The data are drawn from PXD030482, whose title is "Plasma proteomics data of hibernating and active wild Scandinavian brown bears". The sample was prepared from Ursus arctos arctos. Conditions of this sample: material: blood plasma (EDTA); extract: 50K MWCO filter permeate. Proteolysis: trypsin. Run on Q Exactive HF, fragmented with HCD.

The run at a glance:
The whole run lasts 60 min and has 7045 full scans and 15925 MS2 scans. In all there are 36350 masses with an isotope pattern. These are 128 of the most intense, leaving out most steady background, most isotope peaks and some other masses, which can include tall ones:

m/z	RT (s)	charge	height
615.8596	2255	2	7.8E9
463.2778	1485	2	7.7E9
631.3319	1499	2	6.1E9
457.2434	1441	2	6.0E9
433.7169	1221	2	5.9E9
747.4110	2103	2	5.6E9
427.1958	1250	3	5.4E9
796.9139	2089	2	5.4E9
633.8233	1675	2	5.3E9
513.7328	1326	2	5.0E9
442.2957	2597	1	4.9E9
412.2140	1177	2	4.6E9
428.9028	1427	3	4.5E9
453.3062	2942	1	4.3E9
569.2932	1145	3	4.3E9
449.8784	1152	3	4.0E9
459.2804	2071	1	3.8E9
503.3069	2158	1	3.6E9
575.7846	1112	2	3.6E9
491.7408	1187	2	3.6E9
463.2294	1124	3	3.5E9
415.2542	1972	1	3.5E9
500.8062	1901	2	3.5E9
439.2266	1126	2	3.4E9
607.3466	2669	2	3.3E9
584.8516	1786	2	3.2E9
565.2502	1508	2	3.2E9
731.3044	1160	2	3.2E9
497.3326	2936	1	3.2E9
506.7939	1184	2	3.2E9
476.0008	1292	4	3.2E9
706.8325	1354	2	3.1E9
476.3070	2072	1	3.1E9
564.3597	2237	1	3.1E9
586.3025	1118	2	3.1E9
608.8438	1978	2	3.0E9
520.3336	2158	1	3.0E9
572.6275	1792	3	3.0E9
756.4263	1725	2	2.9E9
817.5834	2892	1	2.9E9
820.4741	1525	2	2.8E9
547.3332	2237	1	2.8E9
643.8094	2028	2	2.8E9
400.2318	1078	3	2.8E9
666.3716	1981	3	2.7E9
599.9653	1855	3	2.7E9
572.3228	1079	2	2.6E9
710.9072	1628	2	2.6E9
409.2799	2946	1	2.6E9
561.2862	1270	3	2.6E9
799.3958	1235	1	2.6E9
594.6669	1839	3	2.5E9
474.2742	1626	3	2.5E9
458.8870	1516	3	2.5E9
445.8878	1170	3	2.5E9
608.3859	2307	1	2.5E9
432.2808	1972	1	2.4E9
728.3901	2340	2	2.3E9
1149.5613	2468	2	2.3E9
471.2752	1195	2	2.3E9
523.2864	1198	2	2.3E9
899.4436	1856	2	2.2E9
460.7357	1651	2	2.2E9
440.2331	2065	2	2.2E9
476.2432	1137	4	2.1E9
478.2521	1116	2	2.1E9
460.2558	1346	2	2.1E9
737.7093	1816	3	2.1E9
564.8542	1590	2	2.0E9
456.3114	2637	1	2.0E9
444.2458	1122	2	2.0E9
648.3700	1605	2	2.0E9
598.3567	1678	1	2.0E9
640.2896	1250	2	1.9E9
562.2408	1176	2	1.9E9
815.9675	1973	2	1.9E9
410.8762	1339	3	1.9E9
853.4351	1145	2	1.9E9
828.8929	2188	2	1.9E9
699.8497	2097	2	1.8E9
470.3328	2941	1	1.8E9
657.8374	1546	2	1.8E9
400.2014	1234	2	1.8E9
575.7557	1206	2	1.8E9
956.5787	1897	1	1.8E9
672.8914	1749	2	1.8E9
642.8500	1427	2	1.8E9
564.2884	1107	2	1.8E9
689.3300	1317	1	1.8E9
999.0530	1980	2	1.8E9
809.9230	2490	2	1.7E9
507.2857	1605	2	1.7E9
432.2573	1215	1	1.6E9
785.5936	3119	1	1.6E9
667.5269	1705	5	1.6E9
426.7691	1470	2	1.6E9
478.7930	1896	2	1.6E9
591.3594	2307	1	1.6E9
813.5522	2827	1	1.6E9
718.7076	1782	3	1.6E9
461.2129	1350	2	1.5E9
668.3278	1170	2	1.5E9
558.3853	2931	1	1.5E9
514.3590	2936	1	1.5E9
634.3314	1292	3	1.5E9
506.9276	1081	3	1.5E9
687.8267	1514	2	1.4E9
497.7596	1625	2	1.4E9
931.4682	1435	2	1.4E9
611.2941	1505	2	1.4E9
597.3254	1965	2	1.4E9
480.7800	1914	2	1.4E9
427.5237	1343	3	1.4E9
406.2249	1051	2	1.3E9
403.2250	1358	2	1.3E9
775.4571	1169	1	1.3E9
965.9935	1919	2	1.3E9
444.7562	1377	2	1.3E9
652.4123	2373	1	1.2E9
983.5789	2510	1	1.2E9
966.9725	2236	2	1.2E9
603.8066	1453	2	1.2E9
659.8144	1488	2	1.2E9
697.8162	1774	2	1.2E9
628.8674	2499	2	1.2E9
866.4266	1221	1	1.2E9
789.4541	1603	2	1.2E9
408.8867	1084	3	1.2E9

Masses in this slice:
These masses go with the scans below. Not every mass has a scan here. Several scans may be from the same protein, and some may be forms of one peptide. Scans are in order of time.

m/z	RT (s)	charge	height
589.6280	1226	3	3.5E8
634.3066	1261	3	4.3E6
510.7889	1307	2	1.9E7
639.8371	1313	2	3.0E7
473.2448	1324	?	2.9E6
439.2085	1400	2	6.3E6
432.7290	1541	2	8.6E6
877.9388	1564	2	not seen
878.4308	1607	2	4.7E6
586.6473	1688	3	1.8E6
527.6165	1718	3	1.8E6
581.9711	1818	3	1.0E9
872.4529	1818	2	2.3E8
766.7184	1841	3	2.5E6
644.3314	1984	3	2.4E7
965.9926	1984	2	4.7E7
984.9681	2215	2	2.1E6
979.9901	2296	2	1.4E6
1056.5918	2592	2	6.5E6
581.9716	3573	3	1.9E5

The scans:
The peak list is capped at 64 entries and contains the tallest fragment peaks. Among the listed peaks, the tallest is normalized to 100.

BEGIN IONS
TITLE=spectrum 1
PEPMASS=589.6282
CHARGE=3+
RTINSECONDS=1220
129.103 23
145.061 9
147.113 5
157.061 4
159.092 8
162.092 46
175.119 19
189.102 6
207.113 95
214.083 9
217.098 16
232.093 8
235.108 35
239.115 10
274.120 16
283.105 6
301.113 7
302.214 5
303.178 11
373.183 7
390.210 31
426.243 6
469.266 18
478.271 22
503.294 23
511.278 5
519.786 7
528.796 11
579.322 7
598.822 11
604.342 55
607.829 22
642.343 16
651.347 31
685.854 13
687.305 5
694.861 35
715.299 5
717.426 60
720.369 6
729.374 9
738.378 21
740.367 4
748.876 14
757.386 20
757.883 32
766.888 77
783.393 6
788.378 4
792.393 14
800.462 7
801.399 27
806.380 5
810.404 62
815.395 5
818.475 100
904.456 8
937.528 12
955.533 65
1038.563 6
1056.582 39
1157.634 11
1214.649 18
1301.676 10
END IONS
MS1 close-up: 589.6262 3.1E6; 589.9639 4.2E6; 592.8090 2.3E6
What each peak is: 145.061 [int SG], 175.119 [y1], 207.113 [a2], 214.083 [int SGS-H2O], 217.098 [b2-H2O], 232.093 [int SGS], 235.108 [b2], 239.115 [int TH], 274.120 [b3-H2O], 303.178 [y3], 373.183 [y4-NH3], 390.210 [y4], 469.266 [y9-H2O++], 478.271 [y9++], 503.294 [y5], 519.786 [y10-H2O++], 528.796 [y10++], 579.322 [y11++], 598.822 [y12-H2O++], 604.342 [y6], 607.829 [y12++], 642.343 [y13-H2O++], 651.347 [y13++], 685.854 [y14-H2O++], 694.861 [y14++], 717.426 [y7], 729.374 [y15-H2O++], 738.378 [y15++], 757.883 [y16-H2O++], 766.888 [y16++], 800.462 [y8-H2O], 801.399 [y17-H2O++], 810.404 [y17++], 818.475 [y8], 937.528 [y9-H2O], 955.533 [y9], 1038.563 [y10-H2O], 1056.582 [y10], 1157.634 [y11], 1214.649 [y12], 1301.676 [y13]
Best hit: FSGSSSGTTHTLTISGAR
ID confidence: favoured

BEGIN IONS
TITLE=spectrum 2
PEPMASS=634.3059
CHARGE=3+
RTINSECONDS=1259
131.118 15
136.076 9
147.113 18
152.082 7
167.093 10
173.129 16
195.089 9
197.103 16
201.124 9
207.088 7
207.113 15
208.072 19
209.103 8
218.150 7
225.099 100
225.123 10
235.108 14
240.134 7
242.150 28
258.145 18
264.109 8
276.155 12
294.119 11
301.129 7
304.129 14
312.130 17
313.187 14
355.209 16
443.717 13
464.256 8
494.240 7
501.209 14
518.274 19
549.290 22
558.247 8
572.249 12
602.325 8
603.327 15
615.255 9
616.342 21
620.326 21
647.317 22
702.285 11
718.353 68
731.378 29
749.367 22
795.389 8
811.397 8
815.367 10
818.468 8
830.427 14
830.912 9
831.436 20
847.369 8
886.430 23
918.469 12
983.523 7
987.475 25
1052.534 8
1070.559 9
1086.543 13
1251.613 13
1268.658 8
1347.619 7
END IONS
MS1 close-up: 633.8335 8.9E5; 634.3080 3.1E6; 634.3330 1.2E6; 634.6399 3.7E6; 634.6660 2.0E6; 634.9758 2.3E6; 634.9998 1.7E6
What each peak is: 136.076 [imm. Y], 147.113 [y1], 197.103 [a2], 207.088 [b2-H2O], 225.099 [b2], 294.119 [b3-H2O], 312.130 [b3], 615.255 [b6-H2O], 647.317 [b12++], 795.389 [y13++], 1251.613 [y10-NH3], 1268.658 [y10]
Best hit: SHSSFSYLSLSPDKW[+31.9898]K
ID confidence: outside chance
Source protein: a variant or close relative of Ig-like domain-containing protein (A0A452QAK1, Ursus americanus), if the peptide is right

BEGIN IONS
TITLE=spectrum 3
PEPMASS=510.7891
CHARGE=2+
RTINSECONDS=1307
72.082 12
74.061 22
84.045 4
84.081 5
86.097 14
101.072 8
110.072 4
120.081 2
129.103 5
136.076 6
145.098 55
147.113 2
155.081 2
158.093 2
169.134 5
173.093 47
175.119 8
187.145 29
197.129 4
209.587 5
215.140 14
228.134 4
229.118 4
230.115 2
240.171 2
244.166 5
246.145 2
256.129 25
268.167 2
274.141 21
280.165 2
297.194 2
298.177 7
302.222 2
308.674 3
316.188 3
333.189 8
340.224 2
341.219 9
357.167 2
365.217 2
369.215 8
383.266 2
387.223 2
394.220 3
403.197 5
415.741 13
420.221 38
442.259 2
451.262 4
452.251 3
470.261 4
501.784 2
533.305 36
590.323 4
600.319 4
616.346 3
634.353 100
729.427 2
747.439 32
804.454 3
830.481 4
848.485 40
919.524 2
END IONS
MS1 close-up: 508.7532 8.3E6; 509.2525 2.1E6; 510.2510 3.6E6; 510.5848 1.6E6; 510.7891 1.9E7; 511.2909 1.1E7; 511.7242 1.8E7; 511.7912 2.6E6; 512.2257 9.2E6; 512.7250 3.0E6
What each peak is: 74.061 [a1], 86.097 [imm. L/I], 145.098 [a2], 155.081 [b2-H2O], 158.093 [y1-NH3], 173.093 [b2], 175.119 [y1], 187.145 [int TL-CO], 197.129 [int TL-H2O], 215.140 [int TL], 246.145 [a3], 256.129 [b3-H2O], 274.141 [b3], 298.177 [int TLT-H2O], 308.674 [y6-H2O++], 316.188 [int TLT], 333.189 [y3], 365.217 [y7-H2O++], 369.215 [b4-H2O], 387.223 [b4], 403.197 [y4-NH3], 415.741 [y8-H2O++], 420.221 [y4], 451.262 [y9-H2O++], 470.261 [b5-H2O], 501.784 [p-H2O++], 533.305 [y5], 616.346 [y6-H2O], 634.353 [y6], 729.427 [y7-H2O], 747.439 [y7], 830.481 [y8-H2O], 848.485 [y8], 919.524 [y9]
Best hit: TATLTISGTR
ID confidence: secure
Source protein: Ig-like domain-containing protein (A0A452SXD3, Ursus maritimus)

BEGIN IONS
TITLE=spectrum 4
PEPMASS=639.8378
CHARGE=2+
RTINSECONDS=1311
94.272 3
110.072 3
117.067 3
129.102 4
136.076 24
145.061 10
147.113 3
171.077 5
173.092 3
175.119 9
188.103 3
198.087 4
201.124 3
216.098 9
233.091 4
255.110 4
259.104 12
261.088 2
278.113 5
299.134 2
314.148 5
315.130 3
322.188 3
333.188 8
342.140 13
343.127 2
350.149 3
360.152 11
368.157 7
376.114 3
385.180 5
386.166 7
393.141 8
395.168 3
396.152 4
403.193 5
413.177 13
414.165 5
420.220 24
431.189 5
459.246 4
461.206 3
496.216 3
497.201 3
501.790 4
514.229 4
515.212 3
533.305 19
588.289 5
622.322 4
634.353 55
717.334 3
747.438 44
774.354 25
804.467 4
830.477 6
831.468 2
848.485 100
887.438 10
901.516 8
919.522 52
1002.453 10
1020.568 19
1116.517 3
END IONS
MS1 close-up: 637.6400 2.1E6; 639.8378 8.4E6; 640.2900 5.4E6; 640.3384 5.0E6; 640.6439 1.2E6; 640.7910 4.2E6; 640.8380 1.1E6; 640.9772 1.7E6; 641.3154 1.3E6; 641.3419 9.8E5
Compared with scan 3, the neutral mass is about 258.10 Da heavier. The peaks in common include scan 3's y1, y3, y4, y5, y6, y7, y8 and y9. Moved by the same mass: that scan's b2 to 431.189 (b5 here).
What each peak is: 117.067 [a2], 145.061 [b2], 173.092 [int TA], 175.119 [y1], 188.103 [int NT-CO], 198.087 [int NT-H2O], 201.124 [int IS], 216.098 [int NT], 259.104 [b3], 333.188 [y3], 342.140 [b4-H2O], 343.127 [b4-NH3], 360.152 [b4], 403.193 [y4-NH3], 413.177 [b5-H2O], 414.165 [b5-NH3], 420.220 [y4], 431.189 [b5], 514.229 [b6-H2O], 515.212 [b6-NH3], 533.305 [y5], 634.353 [y6], 747.438 [y7], 830.477 [y8-H2O], 848.485 [y8], 901.516 [y9-H2O], 919.522 [y9], 1020.568 [y10]
Best hit: SGNTATLTISGTR
ID confidence: secure
Source protein: Ig-like domain-containing protein (A0A452SXD3, Ursus maritimus)

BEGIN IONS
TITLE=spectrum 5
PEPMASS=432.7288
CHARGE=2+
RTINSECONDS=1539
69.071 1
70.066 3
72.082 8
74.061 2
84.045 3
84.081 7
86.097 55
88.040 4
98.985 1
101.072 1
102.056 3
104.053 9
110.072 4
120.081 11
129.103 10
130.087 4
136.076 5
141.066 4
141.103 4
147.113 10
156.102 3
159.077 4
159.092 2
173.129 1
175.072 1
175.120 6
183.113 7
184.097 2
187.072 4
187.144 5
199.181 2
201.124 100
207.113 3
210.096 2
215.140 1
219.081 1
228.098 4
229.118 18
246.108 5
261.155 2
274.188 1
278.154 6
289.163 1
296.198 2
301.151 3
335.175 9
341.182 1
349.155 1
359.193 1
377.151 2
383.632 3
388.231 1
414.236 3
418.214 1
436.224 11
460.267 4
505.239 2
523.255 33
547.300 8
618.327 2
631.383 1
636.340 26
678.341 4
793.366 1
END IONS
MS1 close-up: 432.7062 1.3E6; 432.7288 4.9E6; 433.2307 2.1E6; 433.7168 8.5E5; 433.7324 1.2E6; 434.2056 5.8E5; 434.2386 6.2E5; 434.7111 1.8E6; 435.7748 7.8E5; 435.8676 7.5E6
What each peak is: 74.061 [imm. T], 84.081 [imm. K-NH3], 86.097 [imm. L/I], 88.040 [a1], 104.053 [imm. M], 129.103 [y1-H2O], 130.087 [y1-NH3], 141.066 [int TG-H2O], 147.113 [y1], 159.077 [int TG], 201.124 [a2], 228.098 [int STG-H2O], 229.118 [b2], 246.108 [int STG], 278.154 [y2], 335.175 [y3], 359.193 [int ISTG], 377.151 [int STGM], 418.214 [y4-H2O], 436.224 [y4], 523.255 [y5], 618.327 [y6-H2O], 636.340 [y6]
Best hit: DLISTGMK
ID confidence: secure
Source protein: Alpha-hemoglobin-stabilizing protein (AHSP, A0A452R912, Ursus americanus)

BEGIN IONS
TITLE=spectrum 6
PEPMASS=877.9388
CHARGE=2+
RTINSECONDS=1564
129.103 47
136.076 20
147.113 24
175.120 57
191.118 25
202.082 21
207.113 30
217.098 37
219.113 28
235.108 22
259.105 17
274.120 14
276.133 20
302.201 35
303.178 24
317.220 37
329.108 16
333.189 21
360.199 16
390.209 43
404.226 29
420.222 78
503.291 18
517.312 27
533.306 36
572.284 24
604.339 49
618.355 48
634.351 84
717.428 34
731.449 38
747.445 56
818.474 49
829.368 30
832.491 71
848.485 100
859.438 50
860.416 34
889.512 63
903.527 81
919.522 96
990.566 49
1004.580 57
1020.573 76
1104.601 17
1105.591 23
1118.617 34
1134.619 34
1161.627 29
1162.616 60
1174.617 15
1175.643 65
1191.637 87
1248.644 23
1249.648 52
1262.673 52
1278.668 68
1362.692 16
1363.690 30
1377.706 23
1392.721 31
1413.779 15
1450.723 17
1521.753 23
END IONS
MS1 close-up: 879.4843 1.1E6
Against scan 4, this peptide measures about 476.20 Da heavier. Recurring here: that scan's y3, y4, y5, y6, y7, y8, y9 and y10.
What each peak is: 175.120 [y1], 191.118 [a2], 219.113 [b2], 259.105 [int GSN], 276.133 [b3], 333.189 [y3], 420.222 [y4], 533.306 [y5], 634.351 [y6], 747.445 [y7], 848.485 [y8], 919.522 [y9], 1020.573 [y10], 1134.619 [y11], 1174.617 [y12-NH3], 1191.637 [y12], 1278.668 [y13], 1392.721 [y14]
Best hit: FAGSNSGNTATLTISGTR
ID confidence: secure
Source protein: Ig-like domain-containing protein (A0A452SXD3, Ursus maritimus)

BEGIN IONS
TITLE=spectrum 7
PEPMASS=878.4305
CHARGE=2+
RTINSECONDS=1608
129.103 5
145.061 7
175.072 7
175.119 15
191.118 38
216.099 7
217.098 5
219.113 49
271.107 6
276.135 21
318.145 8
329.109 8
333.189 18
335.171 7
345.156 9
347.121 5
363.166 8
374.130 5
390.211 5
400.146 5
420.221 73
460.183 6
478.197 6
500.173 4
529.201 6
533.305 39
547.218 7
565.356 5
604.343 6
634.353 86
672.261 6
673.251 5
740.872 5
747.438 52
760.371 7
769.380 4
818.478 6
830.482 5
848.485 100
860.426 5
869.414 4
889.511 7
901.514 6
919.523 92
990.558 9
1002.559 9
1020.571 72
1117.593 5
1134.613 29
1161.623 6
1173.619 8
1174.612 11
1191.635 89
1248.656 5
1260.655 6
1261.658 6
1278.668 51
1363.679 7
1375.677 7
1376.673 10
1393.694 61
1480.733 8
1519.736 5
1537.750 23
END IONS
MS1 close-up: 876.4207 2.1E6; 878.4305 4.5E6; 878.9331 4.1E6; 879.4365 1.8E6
Relative to scan 6, the neutral mass is about 0.98 Da heavier. Recurring here: scan 6's y6, y7, y8, y9, y10, y11, y12 and y13. Shifted by that mass: scan 6's y14 to 1393.694.
What each peak is: 145.061 [int GS], 175.119 [y1], 191.118 [a2], 216.099 [int NT], 219.113 [b2], 276.135 [b3], 333.189 [y3], 335.171 [a4], 345.156 [b4-H2O], 347.121 [int GSN[+0.9840]S], 363.166 [b4], 374.130 [int N[+0.9840]SGN], 420.221 [y4], 460.183 [b5-H2O], 478.197 [b5], 533.305 [y5], 547.218 [b6-H2O], 634.353 [y6], 740.872 [y15++], 747.438 [y7], 760.371 [y16-H2O++], 769.380 [y16++], 830.482 [y8-H2O], 848.485 [y8], 901.514 [y9-H2O], 919.523 [y9], 1002.559 [y10-H2O], 1020.571 [y10], 1117.593 [y11-NH3], 1134.613 [y11], 1173.619 [y12-H2O], 1174.612 [y12-NH3], 1191.635 [y12], 1260.655 [y13-H2O], 1261.658 [y13-H2O M+1], 1278.668 [y13], 1375.677 [y14-H2O], 1376.673 [y14-NH3], 1393.694 [y14], 1480.733 [y15], 1519.736 [y16-H2O], 1537.750 [y16]
Best hit: FAGSN[+0.9840]SGNTATLTISGTR
ID confidence: secure
Source protein: Ig-like domain-containing protein (A0A452SXD3, Ursus maritimus)

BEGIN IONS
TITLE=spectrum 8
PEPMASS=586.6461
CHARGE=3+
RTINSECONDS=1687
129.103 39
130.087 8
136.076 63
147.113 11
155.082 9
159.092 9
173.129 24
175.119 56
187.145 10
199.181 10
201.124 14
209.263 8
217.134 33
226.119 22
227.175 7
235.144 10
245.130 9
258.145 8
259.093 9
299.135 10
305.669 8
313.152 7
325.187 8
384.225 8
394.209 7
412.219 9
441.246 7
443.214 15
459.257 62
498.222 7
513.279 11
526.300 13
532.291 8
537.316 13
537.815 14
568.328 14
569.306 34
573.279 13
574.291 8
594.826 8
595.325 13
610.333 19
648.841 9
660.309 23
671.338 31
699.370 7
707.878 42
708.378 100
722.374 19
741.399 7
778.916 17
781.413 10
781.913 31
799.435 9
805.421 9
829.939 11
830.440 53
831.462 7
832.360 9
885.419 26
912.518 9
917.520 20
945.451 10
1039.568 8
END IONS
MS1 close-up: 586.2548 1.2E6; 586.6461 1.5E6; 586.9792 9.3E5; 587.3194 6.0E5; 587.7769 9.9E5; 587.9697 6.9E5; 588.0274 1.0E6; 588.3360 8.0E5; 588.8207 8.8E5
What each peak is: 129.103 [y1-H2O], 130.087 [y1-NH3], 136.076 [imm. Y], 147.113 [y1], 159.092 [imm. W], 226.119 [int PGA], 258.145 [y2-NH3], 313.152 [int PSQ], 325.187 [int PGAV], 441.246 [y4-H2O], 459.257 [y4], 532.291 [y15+++], 574.291 [y5], 671.338 [y6], 799.435 [y7], 912.518 [y8]
Best hit: YPGAVATWLKPDPSQK
ID confidence: probable
Source protein: Secreted phosphoprotein 1 (SPP1, A0A452SB87, Ursus americanus)

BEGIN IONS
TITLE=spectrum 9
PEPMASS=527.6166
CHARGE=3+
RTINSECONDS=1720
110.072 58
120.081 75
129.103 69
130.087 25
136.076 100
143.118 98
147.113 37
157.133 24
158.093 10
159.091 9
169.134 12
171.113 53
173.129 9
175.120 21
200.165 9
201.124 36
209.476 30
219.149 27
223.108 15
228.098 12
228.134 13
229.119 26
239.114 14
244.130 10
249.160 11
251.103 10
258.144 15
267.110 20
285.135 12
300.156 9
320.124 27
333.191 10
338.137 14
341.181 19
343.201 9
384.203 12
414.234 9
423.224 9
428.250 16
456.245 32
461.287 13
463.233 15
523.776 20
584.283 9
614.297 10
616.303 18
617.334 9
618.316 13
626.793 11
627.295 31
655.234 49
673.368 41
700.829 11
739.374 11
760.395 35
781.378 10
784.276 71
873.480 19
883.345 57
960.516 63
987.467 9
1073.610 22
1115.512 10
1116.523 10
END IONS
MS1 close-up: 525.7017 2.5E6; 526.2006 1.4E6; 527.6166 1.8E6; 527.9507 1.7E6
What each peak is: 129.103 [y1-H2O], 130.087 [y1-NH3], 136.076 [imm. Y], 143.118 [a2], 147.113 [y1], 159.091 [imm. W], 171.113 [b2], 258.144 [b3], 320.124 [int SSY-H2O], 333.191 [y2], 338.137 [int SSY], 341.181 [int PDK], 461.287 [y3], 673.368 [y5], 760.395 [y6], 873.480 [y7], 960.516 [y8], 1073.610 [y9]
Best hit: VASSYLSLSPDKWK
ID confidence: secure
Source protein: a variant or close relative of Ig-like domain-containing protein (A0A452QAK1, Ursus americanus)

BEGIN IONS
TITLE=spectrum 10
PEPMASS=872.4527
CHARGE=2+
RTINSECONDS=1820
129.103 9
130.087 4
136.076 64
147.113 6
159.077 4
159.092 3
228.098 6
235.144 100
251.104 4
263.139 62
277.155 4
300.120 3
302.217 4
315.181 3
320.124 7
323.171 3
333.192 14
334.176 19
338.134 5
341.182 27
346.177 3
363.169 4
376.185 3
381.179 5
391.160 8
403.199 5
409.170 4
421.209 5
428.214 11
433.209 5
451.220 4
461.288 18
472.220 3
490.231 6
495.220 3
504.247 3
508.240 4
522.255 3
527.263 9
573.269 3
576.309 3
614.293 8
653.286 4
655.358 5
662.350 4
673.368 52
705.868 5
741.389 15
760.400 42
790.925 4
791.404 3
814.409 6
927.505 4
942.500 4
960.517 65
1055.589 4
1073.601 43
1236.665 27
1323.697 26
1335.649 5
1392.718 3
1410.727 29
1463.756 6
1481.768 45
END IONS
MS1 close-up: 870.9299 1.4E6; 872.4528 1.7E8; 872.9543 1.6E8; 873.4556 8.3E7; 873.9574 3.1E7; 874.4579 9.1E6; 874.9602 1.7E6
Against scan 9, the neutral mass is about 163.06 Da heavier. Recurring here: scan 9's y1, y2, y3, y5, y6, y8 and y9. Moved by the same mass: scan 9's b2 to 334.176 (b3 here), b3 to 421.209 (b4 here).
What each peak is: 129.103 [y1-H2O], 130.087 [y1-NH3], 136.076 [imm. Y], 147.113 [y1], 159.077 [int AS], 159.092 [imm. W], 235.144 [a2], 251.104 [int SY], 263.139 [b2], 277.155 [int YL], 300.120 [int SPD], 315.181 [y2-H2O], 320.124 [int SSY-H2O], 333.192 [y2], 334.176 [b3], 338.134 [int SSY], 341.182 [int PDK], 403.199 [b4-H2O], 409.170 [int ASSY], 421.209 [b4], 428.214 [int SPDK], 451.220 [int SSYL], 461.288 [y3], 490.231 [b5-H2O], 508.240 [b5], 527.263 [int PDKW], 576.309 [y4], 655.358 [y5-H2O], 662.350 [y11++], 673.368 [y5], 705.868 [y12++], 741.389 [y13++], 760.400 [y6], 790.925 [y14++], 942.500 [y8-H2O], 960.517 [y8], 1055.589 [y9-H2O], 1073.601 [y9], 1236.665 [y10], 1323.697 [y11], 1392.718 [y12-H2O], 1410.727 [y12], 1463.756 [y13-H2O], 1481.768 [y13]
Best hit: YVASSYLSLSPDKWK
ID confidence: secure
Source protein: a variant or close relative of Ig-like domain-containing protein (A0A452QAK1, Ursus americanus)

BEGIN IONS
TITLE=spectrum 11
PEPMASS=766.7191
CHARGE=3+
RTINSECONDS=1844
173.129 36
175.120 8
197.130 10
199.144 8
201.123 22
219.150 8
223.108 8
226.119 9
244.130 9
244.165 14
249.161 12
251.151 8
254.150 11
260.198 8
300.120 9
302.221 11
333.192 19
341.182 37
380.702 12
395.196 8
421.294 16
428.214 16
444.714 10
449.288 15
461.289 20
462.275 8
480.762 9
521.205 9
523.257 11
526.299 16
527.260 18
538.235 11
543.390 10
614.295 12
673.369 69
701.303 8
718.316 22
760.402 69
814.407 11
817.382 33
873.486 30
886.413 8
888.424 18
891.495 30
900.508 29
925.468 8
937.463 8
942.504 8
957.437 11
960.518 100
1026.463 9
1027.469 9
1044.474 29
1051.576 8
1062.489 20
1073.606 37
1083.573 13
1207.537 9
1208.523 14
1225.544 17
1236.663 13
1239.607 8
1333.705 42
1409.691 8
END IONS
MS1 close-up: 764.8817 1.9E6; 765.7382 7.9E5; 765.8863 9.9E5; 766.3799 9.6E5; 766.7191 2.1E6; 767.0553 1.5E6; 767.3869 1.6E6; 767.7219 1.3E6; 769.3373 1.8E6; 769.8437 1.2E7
Against scan 10, this peptide measures about 554.24 Da heavier. The peaks in common include that scan's y2, y3, y5, y6, y8, y9 and y10. Shifted by that mass: scan 10's b2 to 817.382 (b7 here), b3 to 888.424 (b8 here), b5 to 1062.489 (b10 here).
What each peak is: 173.129 [int LS-CO], 201.123 [int LS], 244.130 [int DK], 300.120 [int SPD], 333.192 [y2], 341.182 [int PDK], 380.702 [y6++], 428.214 [int SPDK], 444.714 [b8++], 461.289 [y3], 462.275 [int KYVA], 480.762 [y8++], 527.260 [int PDKW], 673.369 [y5], 718.316 [b6], 760.402 [y6], 817.382 [b7], 873.486 [y7], 888.424 [b8], 942.504 [y8-H2O], 957.437 [b9-H2O], 960.518 [y8], 1044.474 [b10-H2O], 1062.489 [b10], 1073.606 [y9], 1207.537 [b11-H2O], 1208.523 [b11-NH3], 1225.544 [b11], 1236.663 [y10]
Best hit: [-17.0265]-QSNNKYVASSYLSLSPDKWK
ID confidence: secure
Source protein: a variant or close relative of Ig-like domain-containing protein (A0A452QAK1, Ursus americanus)

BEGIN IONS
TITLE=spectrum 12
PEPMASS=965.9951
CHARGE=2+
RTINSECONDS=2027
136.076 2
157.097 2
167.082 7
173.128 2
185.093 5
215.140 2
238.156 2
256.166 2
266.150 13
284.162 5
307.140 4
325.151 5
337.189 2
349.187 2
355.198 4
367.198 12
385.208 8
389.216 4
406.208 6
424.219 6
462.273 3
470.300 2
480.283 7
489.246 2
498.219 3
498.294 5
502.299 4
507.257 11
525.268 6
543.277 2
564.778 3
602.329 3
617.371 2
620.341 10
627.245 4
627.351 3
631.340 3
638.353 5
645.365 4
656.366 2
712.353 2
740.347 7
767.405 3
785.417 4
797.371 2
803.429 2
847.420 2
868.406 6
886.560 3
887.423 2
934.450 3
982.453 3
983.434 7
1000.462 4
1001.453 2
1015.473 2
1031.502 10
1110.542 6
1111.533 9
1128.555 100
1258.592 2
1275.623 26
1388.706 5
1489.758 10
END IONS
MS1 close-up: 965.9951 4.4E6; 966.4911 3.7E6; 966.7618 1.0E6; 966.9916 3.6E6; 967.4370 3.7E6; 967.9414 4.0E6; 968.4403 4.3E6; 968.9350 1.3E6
What each peak is: 157.097 [int PS-CO], 167.082 [int PS-H2O], 185.093 [int PS], 215.140 [int TL], 266.150 [int PSV-H2O], 284.162 [int PSV], 325.151 [b4-H2O], 355.198 [int APSV], 385.208 [int PSVT], 389.216 [y4], 424.219 [b5-H2O], 498.219 [int PPSSE], 498.294 [int PSVTL], 502.299 [y5], 525.268 [b6-H2O], 543.277 [b6], 564.778 [y11++], 631.340 [y6], 638.353 [b7-H2O], 645.365 [int PSVTLF], 656.366 [b7], 785.417 [b8-H2O], 803.429 [b8], 847.420 [y8], 934.450 [y9], 1031.502 [y10], 1110.542 [y11-H2O], 1111.533 [y11-NH3], 1128.555 [y11], 1258.592 [y12-NH3], 1275.623 [y12], 1388.706 [y13], 1489.758 [y14]
Best hit: SAPSVTLFPPSSEELGANK
ID confidence: secure
Source protein: a variant or close relative of Ig-like domain-containing protein (A0A452QAK1, Ursus americanus)

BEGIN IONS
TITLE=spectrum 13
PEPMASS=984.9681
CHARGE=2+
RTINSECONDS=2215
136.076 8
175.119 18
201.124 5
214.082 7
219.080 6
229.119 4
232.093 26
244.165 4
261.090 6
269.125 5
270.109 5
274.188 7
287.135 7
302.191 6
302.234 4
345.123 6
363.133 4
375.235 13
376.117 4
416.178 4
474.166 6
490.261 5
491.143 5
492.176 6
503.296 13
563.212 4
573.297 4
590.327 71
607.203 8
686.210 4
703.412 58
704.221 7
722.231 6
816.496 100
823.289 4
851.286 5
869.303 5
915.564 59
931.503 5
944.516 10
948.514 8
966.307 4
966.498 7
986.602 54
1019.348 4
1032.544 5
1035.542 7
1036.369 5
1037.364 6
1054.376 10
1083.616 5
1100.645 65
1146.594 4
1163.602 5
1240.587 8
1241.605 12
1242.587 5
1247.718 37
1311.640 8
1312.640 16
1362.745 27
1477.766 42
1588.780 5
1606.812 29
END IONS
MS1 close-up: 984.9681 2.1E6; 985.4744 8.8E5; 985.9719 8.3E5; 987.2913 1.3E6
What each peak is: 175.119 [y1], 201.124 [int LS], 214.082 [b3-H2O], 219.080 [int SM], 232.093 [b3], 261.090 [int ME], 274.188 [y2], 345.123 [b4-H2O], 363.133 [b4], 375.235 [y3], 376.117 [int MED], 474.166 [b5-H2O], 491.143 [int MEDD], 492.176 [b5], 503.296 [y4], 573.297 [y5-NH3], 590.327 [y5], 607.203 [b6], 703.412 [y6], 704.221 [b7-H2O], 722.231 [b7], 816.496 [y7], 851.286 [b8-H2O], 869.303 [b8], 915.564 [y8], 986.602 [y9], 1036.369 [b10-H2O], 1037.364 [b10-H2O M+1], 1054.376 [b10], 1083.616 [y10-NH3], 1100.645 [y10], 1247.718 [y11], 1362.745 [y12], 1477.766 [y13], 1606.812 [y14]
Best hit: SGSMEDDFNAVLLSQTVR
ID confidence: secure
Source protein: Secreted phosphoprotein 1 (SPP1, A0A452SB87, Ursus americanus)

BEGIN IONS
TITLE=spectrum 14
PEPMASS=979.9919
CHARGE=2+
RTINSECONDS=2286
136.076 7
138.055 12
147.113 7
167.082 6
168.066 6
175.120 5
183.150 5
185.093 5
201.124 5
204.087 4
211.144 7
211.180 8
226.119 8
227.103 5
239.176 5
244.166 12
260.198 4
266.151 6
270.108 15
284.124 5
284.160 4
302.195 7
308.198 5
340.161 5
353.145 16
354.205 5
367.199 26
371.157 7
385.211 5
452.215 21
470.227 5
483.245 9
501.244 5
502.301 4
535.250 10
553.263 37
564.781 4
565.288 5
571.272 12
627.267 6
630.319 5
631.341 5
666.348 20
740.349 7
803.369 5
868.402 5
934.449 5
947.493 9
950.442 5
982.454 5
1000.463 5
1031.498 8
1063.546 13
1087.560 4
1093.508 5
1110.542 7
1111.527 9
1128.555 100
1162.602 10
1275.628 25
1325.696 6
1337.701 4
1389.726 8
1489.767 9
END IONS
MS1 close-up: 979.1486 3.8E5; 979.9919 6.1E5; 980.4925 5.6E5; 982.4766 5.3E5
Relative to scan 12, this peptide measures about 27.99 Da heavier. Recurring here: that scan's y5, y6, y9, y10, y11, y11++, y12 and y14. Moved by the same mass: scan 12's b6 to 571.272.
What each peak is: 147.113 [y1], 167.082 [int PS-H2O], 185.093 [int PS], 201.124 [int VT], 266.151 [int PSV-H2O], 284.124 [b3], 284.160 [int PSV], 353.145 [b4-H2O], 371.157 [b4], 385.211 [int PSVT], 452.215 [b5-H2O], 470.227 [b5], 502.301 [y5], 553.263 [b6-H2O], 564.781 [y11++], 565.288 [y11++ M+1], 571.272 [b6], 627.267 [int PPSSEE], 631.341 [y6], 666.348 [b7-H2O], 934.449 [y9], 1031.498 [y10], 1110.542 [y11-H2O], 1111.527 [y11-NH3], 1128.555 [y11], 1275.628 [y12], 1489.767 [y14]
Best hit: [+27.9949]-SAPSVTLFPPSSEELGANK
ID confidence: favoured
Also possible: S[+27.9949]APSVTLFPPSSEELGANK, outside chance
Source protein: a variant or close relative of Ig-like domain-containing protein (A0A452QAK1, Ursus americanus)

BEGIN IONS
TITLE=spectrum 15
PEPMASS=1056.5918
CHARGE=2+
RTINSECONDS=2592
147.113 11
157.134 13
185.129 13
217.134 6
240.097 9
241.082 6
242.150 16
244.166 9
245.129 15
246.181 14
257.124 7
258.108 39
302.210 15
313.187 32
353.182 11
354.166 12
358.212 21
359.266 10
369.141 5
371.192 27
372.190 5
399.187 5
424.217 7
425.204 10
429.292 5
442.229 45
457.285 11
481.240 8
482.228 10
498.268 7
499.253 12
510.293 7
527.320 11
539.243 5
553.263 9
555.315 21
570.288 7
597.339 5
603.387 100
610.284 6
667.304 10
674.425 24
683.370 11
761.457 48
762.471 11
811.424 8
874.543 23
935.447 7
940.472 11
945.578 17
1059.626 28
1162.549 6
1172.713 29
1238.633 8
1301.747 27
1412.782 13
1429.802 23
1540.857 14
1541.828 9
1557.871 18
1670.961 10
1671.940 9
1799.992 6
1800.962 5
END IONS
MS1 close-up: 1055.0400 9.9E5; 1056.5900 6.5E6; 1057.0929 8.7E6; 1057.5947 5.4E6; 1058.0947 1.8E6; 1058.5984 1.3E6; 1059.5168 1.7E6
What each peak is: 147.113 [y1], 157.134 [a2], 185.129 [b2], 217.134 [int PF-CO], 240.097 [int QE-H2O], 242.150 [int LQ], 245.129 [int PF], 246.181 [y2], 257.124 [int QQ], 258.108 [int QE], 313.187 [b3], 353.182 [int LQE-H2O], 358.212 [int PFL], 359.266 [y3], 371.192 [int LQE], 424.217 [b4-H2O], 425.204 [b4-NH3], 442.229 [b4], 457.285 [int PFLV], 499.253 [int QELQ], 527.320 [a5], 555.315 [b5], 603.387 [y5], 674.425 [y6], 683.370 [b6], 761.457 [y7], 811.424 [b7], 874.543 [y8], 940.472 [b8], 945.578 [y9], 1059.626 [y10], 1172.713 [y11], 1238.633 [b11], 1301.747 [y12], 1412.782 [y13-NH3], 1429.802 [y13], 1540.857 [y14-NH3], 1557.871 [y14], 1670.961 [y15], 1799.992 [y16]
Best hit: ALQELQQELNALSAPFLVK
ID confidence: secure
Source protein: Alpha-hemoglobin-stabilizing protein (AHSP, A0A452R912, Ursus americanus)

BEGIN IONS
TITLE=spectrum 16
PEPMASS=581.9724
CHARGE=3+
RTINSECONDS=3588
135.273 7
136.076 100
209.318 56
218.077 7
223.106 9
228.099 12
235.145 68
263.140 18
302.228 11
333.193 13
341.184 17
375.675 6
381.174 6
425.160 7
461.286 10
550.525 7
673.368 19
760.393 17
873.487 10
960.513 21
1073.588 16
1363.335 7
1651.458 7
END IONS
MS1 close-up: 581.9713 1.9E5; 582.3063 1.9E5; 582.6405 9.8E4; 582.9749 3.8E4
Same neutral mass as scan 10, at another charge, but 29 min later. Shared peaks include that scan's b2, y2, y3, y5, y6, y8 and y9.
What each peak is: 136.076 [imm. Y], 235.145 [a2], 263.140 [b2], 333.193 [y2], 341.184 [int PDK], 461.286 [y3], 673.368 [y5], 760.393 [y6], 873.487 [y7], 960.513 [y8], 1073.588 [y9]
Best hit: YVASSYLSLSPDKWK
ID confidence: secure
Source protein: a variant or close relative of Ig-like domain-containing protein (A0A452QAK1, Ursus americanus)

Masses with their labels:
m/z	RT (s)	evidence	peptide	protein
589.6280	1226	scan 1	FSGSSSGTTHTLTISGAR (uncertain)	-
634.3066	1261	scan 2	SHSSFSYLSLSPDKW[+31.9898]K (only a guess)	a variant or close relative of Ig-like domain-containing protein (A0A452QAK1), if the peptide is right
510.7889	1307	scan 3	TATLTISGTR	Ig-like domain-containing protein (A0A452SXD3)
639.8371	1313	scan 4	SGNTATLTISGTR	Ig-like domain-containing protein (A0A452SXD3)
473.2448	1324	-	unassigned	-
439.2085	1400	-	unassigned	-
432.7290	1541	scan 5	DLISTGMK	AHSP
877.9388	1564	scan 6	FAGSNSGNTATLTISGTR	Ig-like domain-containing protein (A0A452SXD3)
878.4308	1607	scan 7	FAGSN[+0.9840]SGNTATLTISGTR	Ig-like domain-containing protein (A0A452SXD3)
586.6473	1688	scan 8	YPGAVATWLKPDPSQK	SPP1
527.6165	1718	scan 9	VASSYLSLSPDKWK	a variant or close relative of Ig-like domain-containing protein (A0A452QAK1)
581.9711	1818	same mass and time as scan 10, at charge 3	YVASSYLSLSPDKWK	a variant or close relative of Ig-like domain-containing protein (A0A452QAK1)
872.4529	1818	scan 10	YVASSYLSLSPDKWK	a variant or close relative of Ig-like domain-containing protein (A0A452QAK1)
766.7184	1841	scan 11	[-17.0265]-QSNNKYVASSYLSLSPDKWK	a variant or close relative of Ig-like domain-containing protein (A0A452QAK1)
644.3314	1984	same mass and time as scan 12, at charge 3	SAPSVTLFPPSSEELGANK	a variant or close relative of Ig-like domain-containing protein (A0A452QAK1)
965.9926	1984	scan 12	SAPSVTLFPPSSEELGANK	a variant or close relative of Ig-like domain-containing protein (A0A452QAK1)
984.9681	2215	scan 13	SGSMEDDFNAVLLSQTVR	SPP1
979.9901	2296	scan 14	[+27.9949]-SAPSVTLFPPSSEELGANK (site uncertain)	a variant or close relative of Ig-like domain-containing protein (A0A452QAK1)
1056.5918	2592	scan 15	ALQELQQELNALSAPFLVK	AHSP
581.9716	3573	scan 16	YVASSYLSLSPDKWK	a variant or close relative of Ig-like domain-containing protein (A0A452QAK1)

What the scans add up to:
- Scans 3, 4, 6 and 7: 3 peptides of Ig-like domain-containing protein (A0A452SXD3, Ursus maritimus). These scans cover residues 116-133 of its 173 residues.
- Scans 5 and 15: 2 peptides of Alpha-hemoglobin-stabilizing protein (AHSP, A0A452R912, Ursus americanus). These scans cover residues 9-16 and 66-84 of its 99 residues.
- Scans 8 and 13: 2 peptides of Secreted phosphoprotein 1 (SPP1, A0A452SB87, Ursus americanus). These scans cover residues 36-51 and 180-197 of its 298 residues.
- Scans 9, 10, 11, 12, 14 and 16: 4 peptides of Ig-like domain-containing protein (A0A452QAK1, Ursus americanus) or of its close relatives. Scan 2 may belong here too.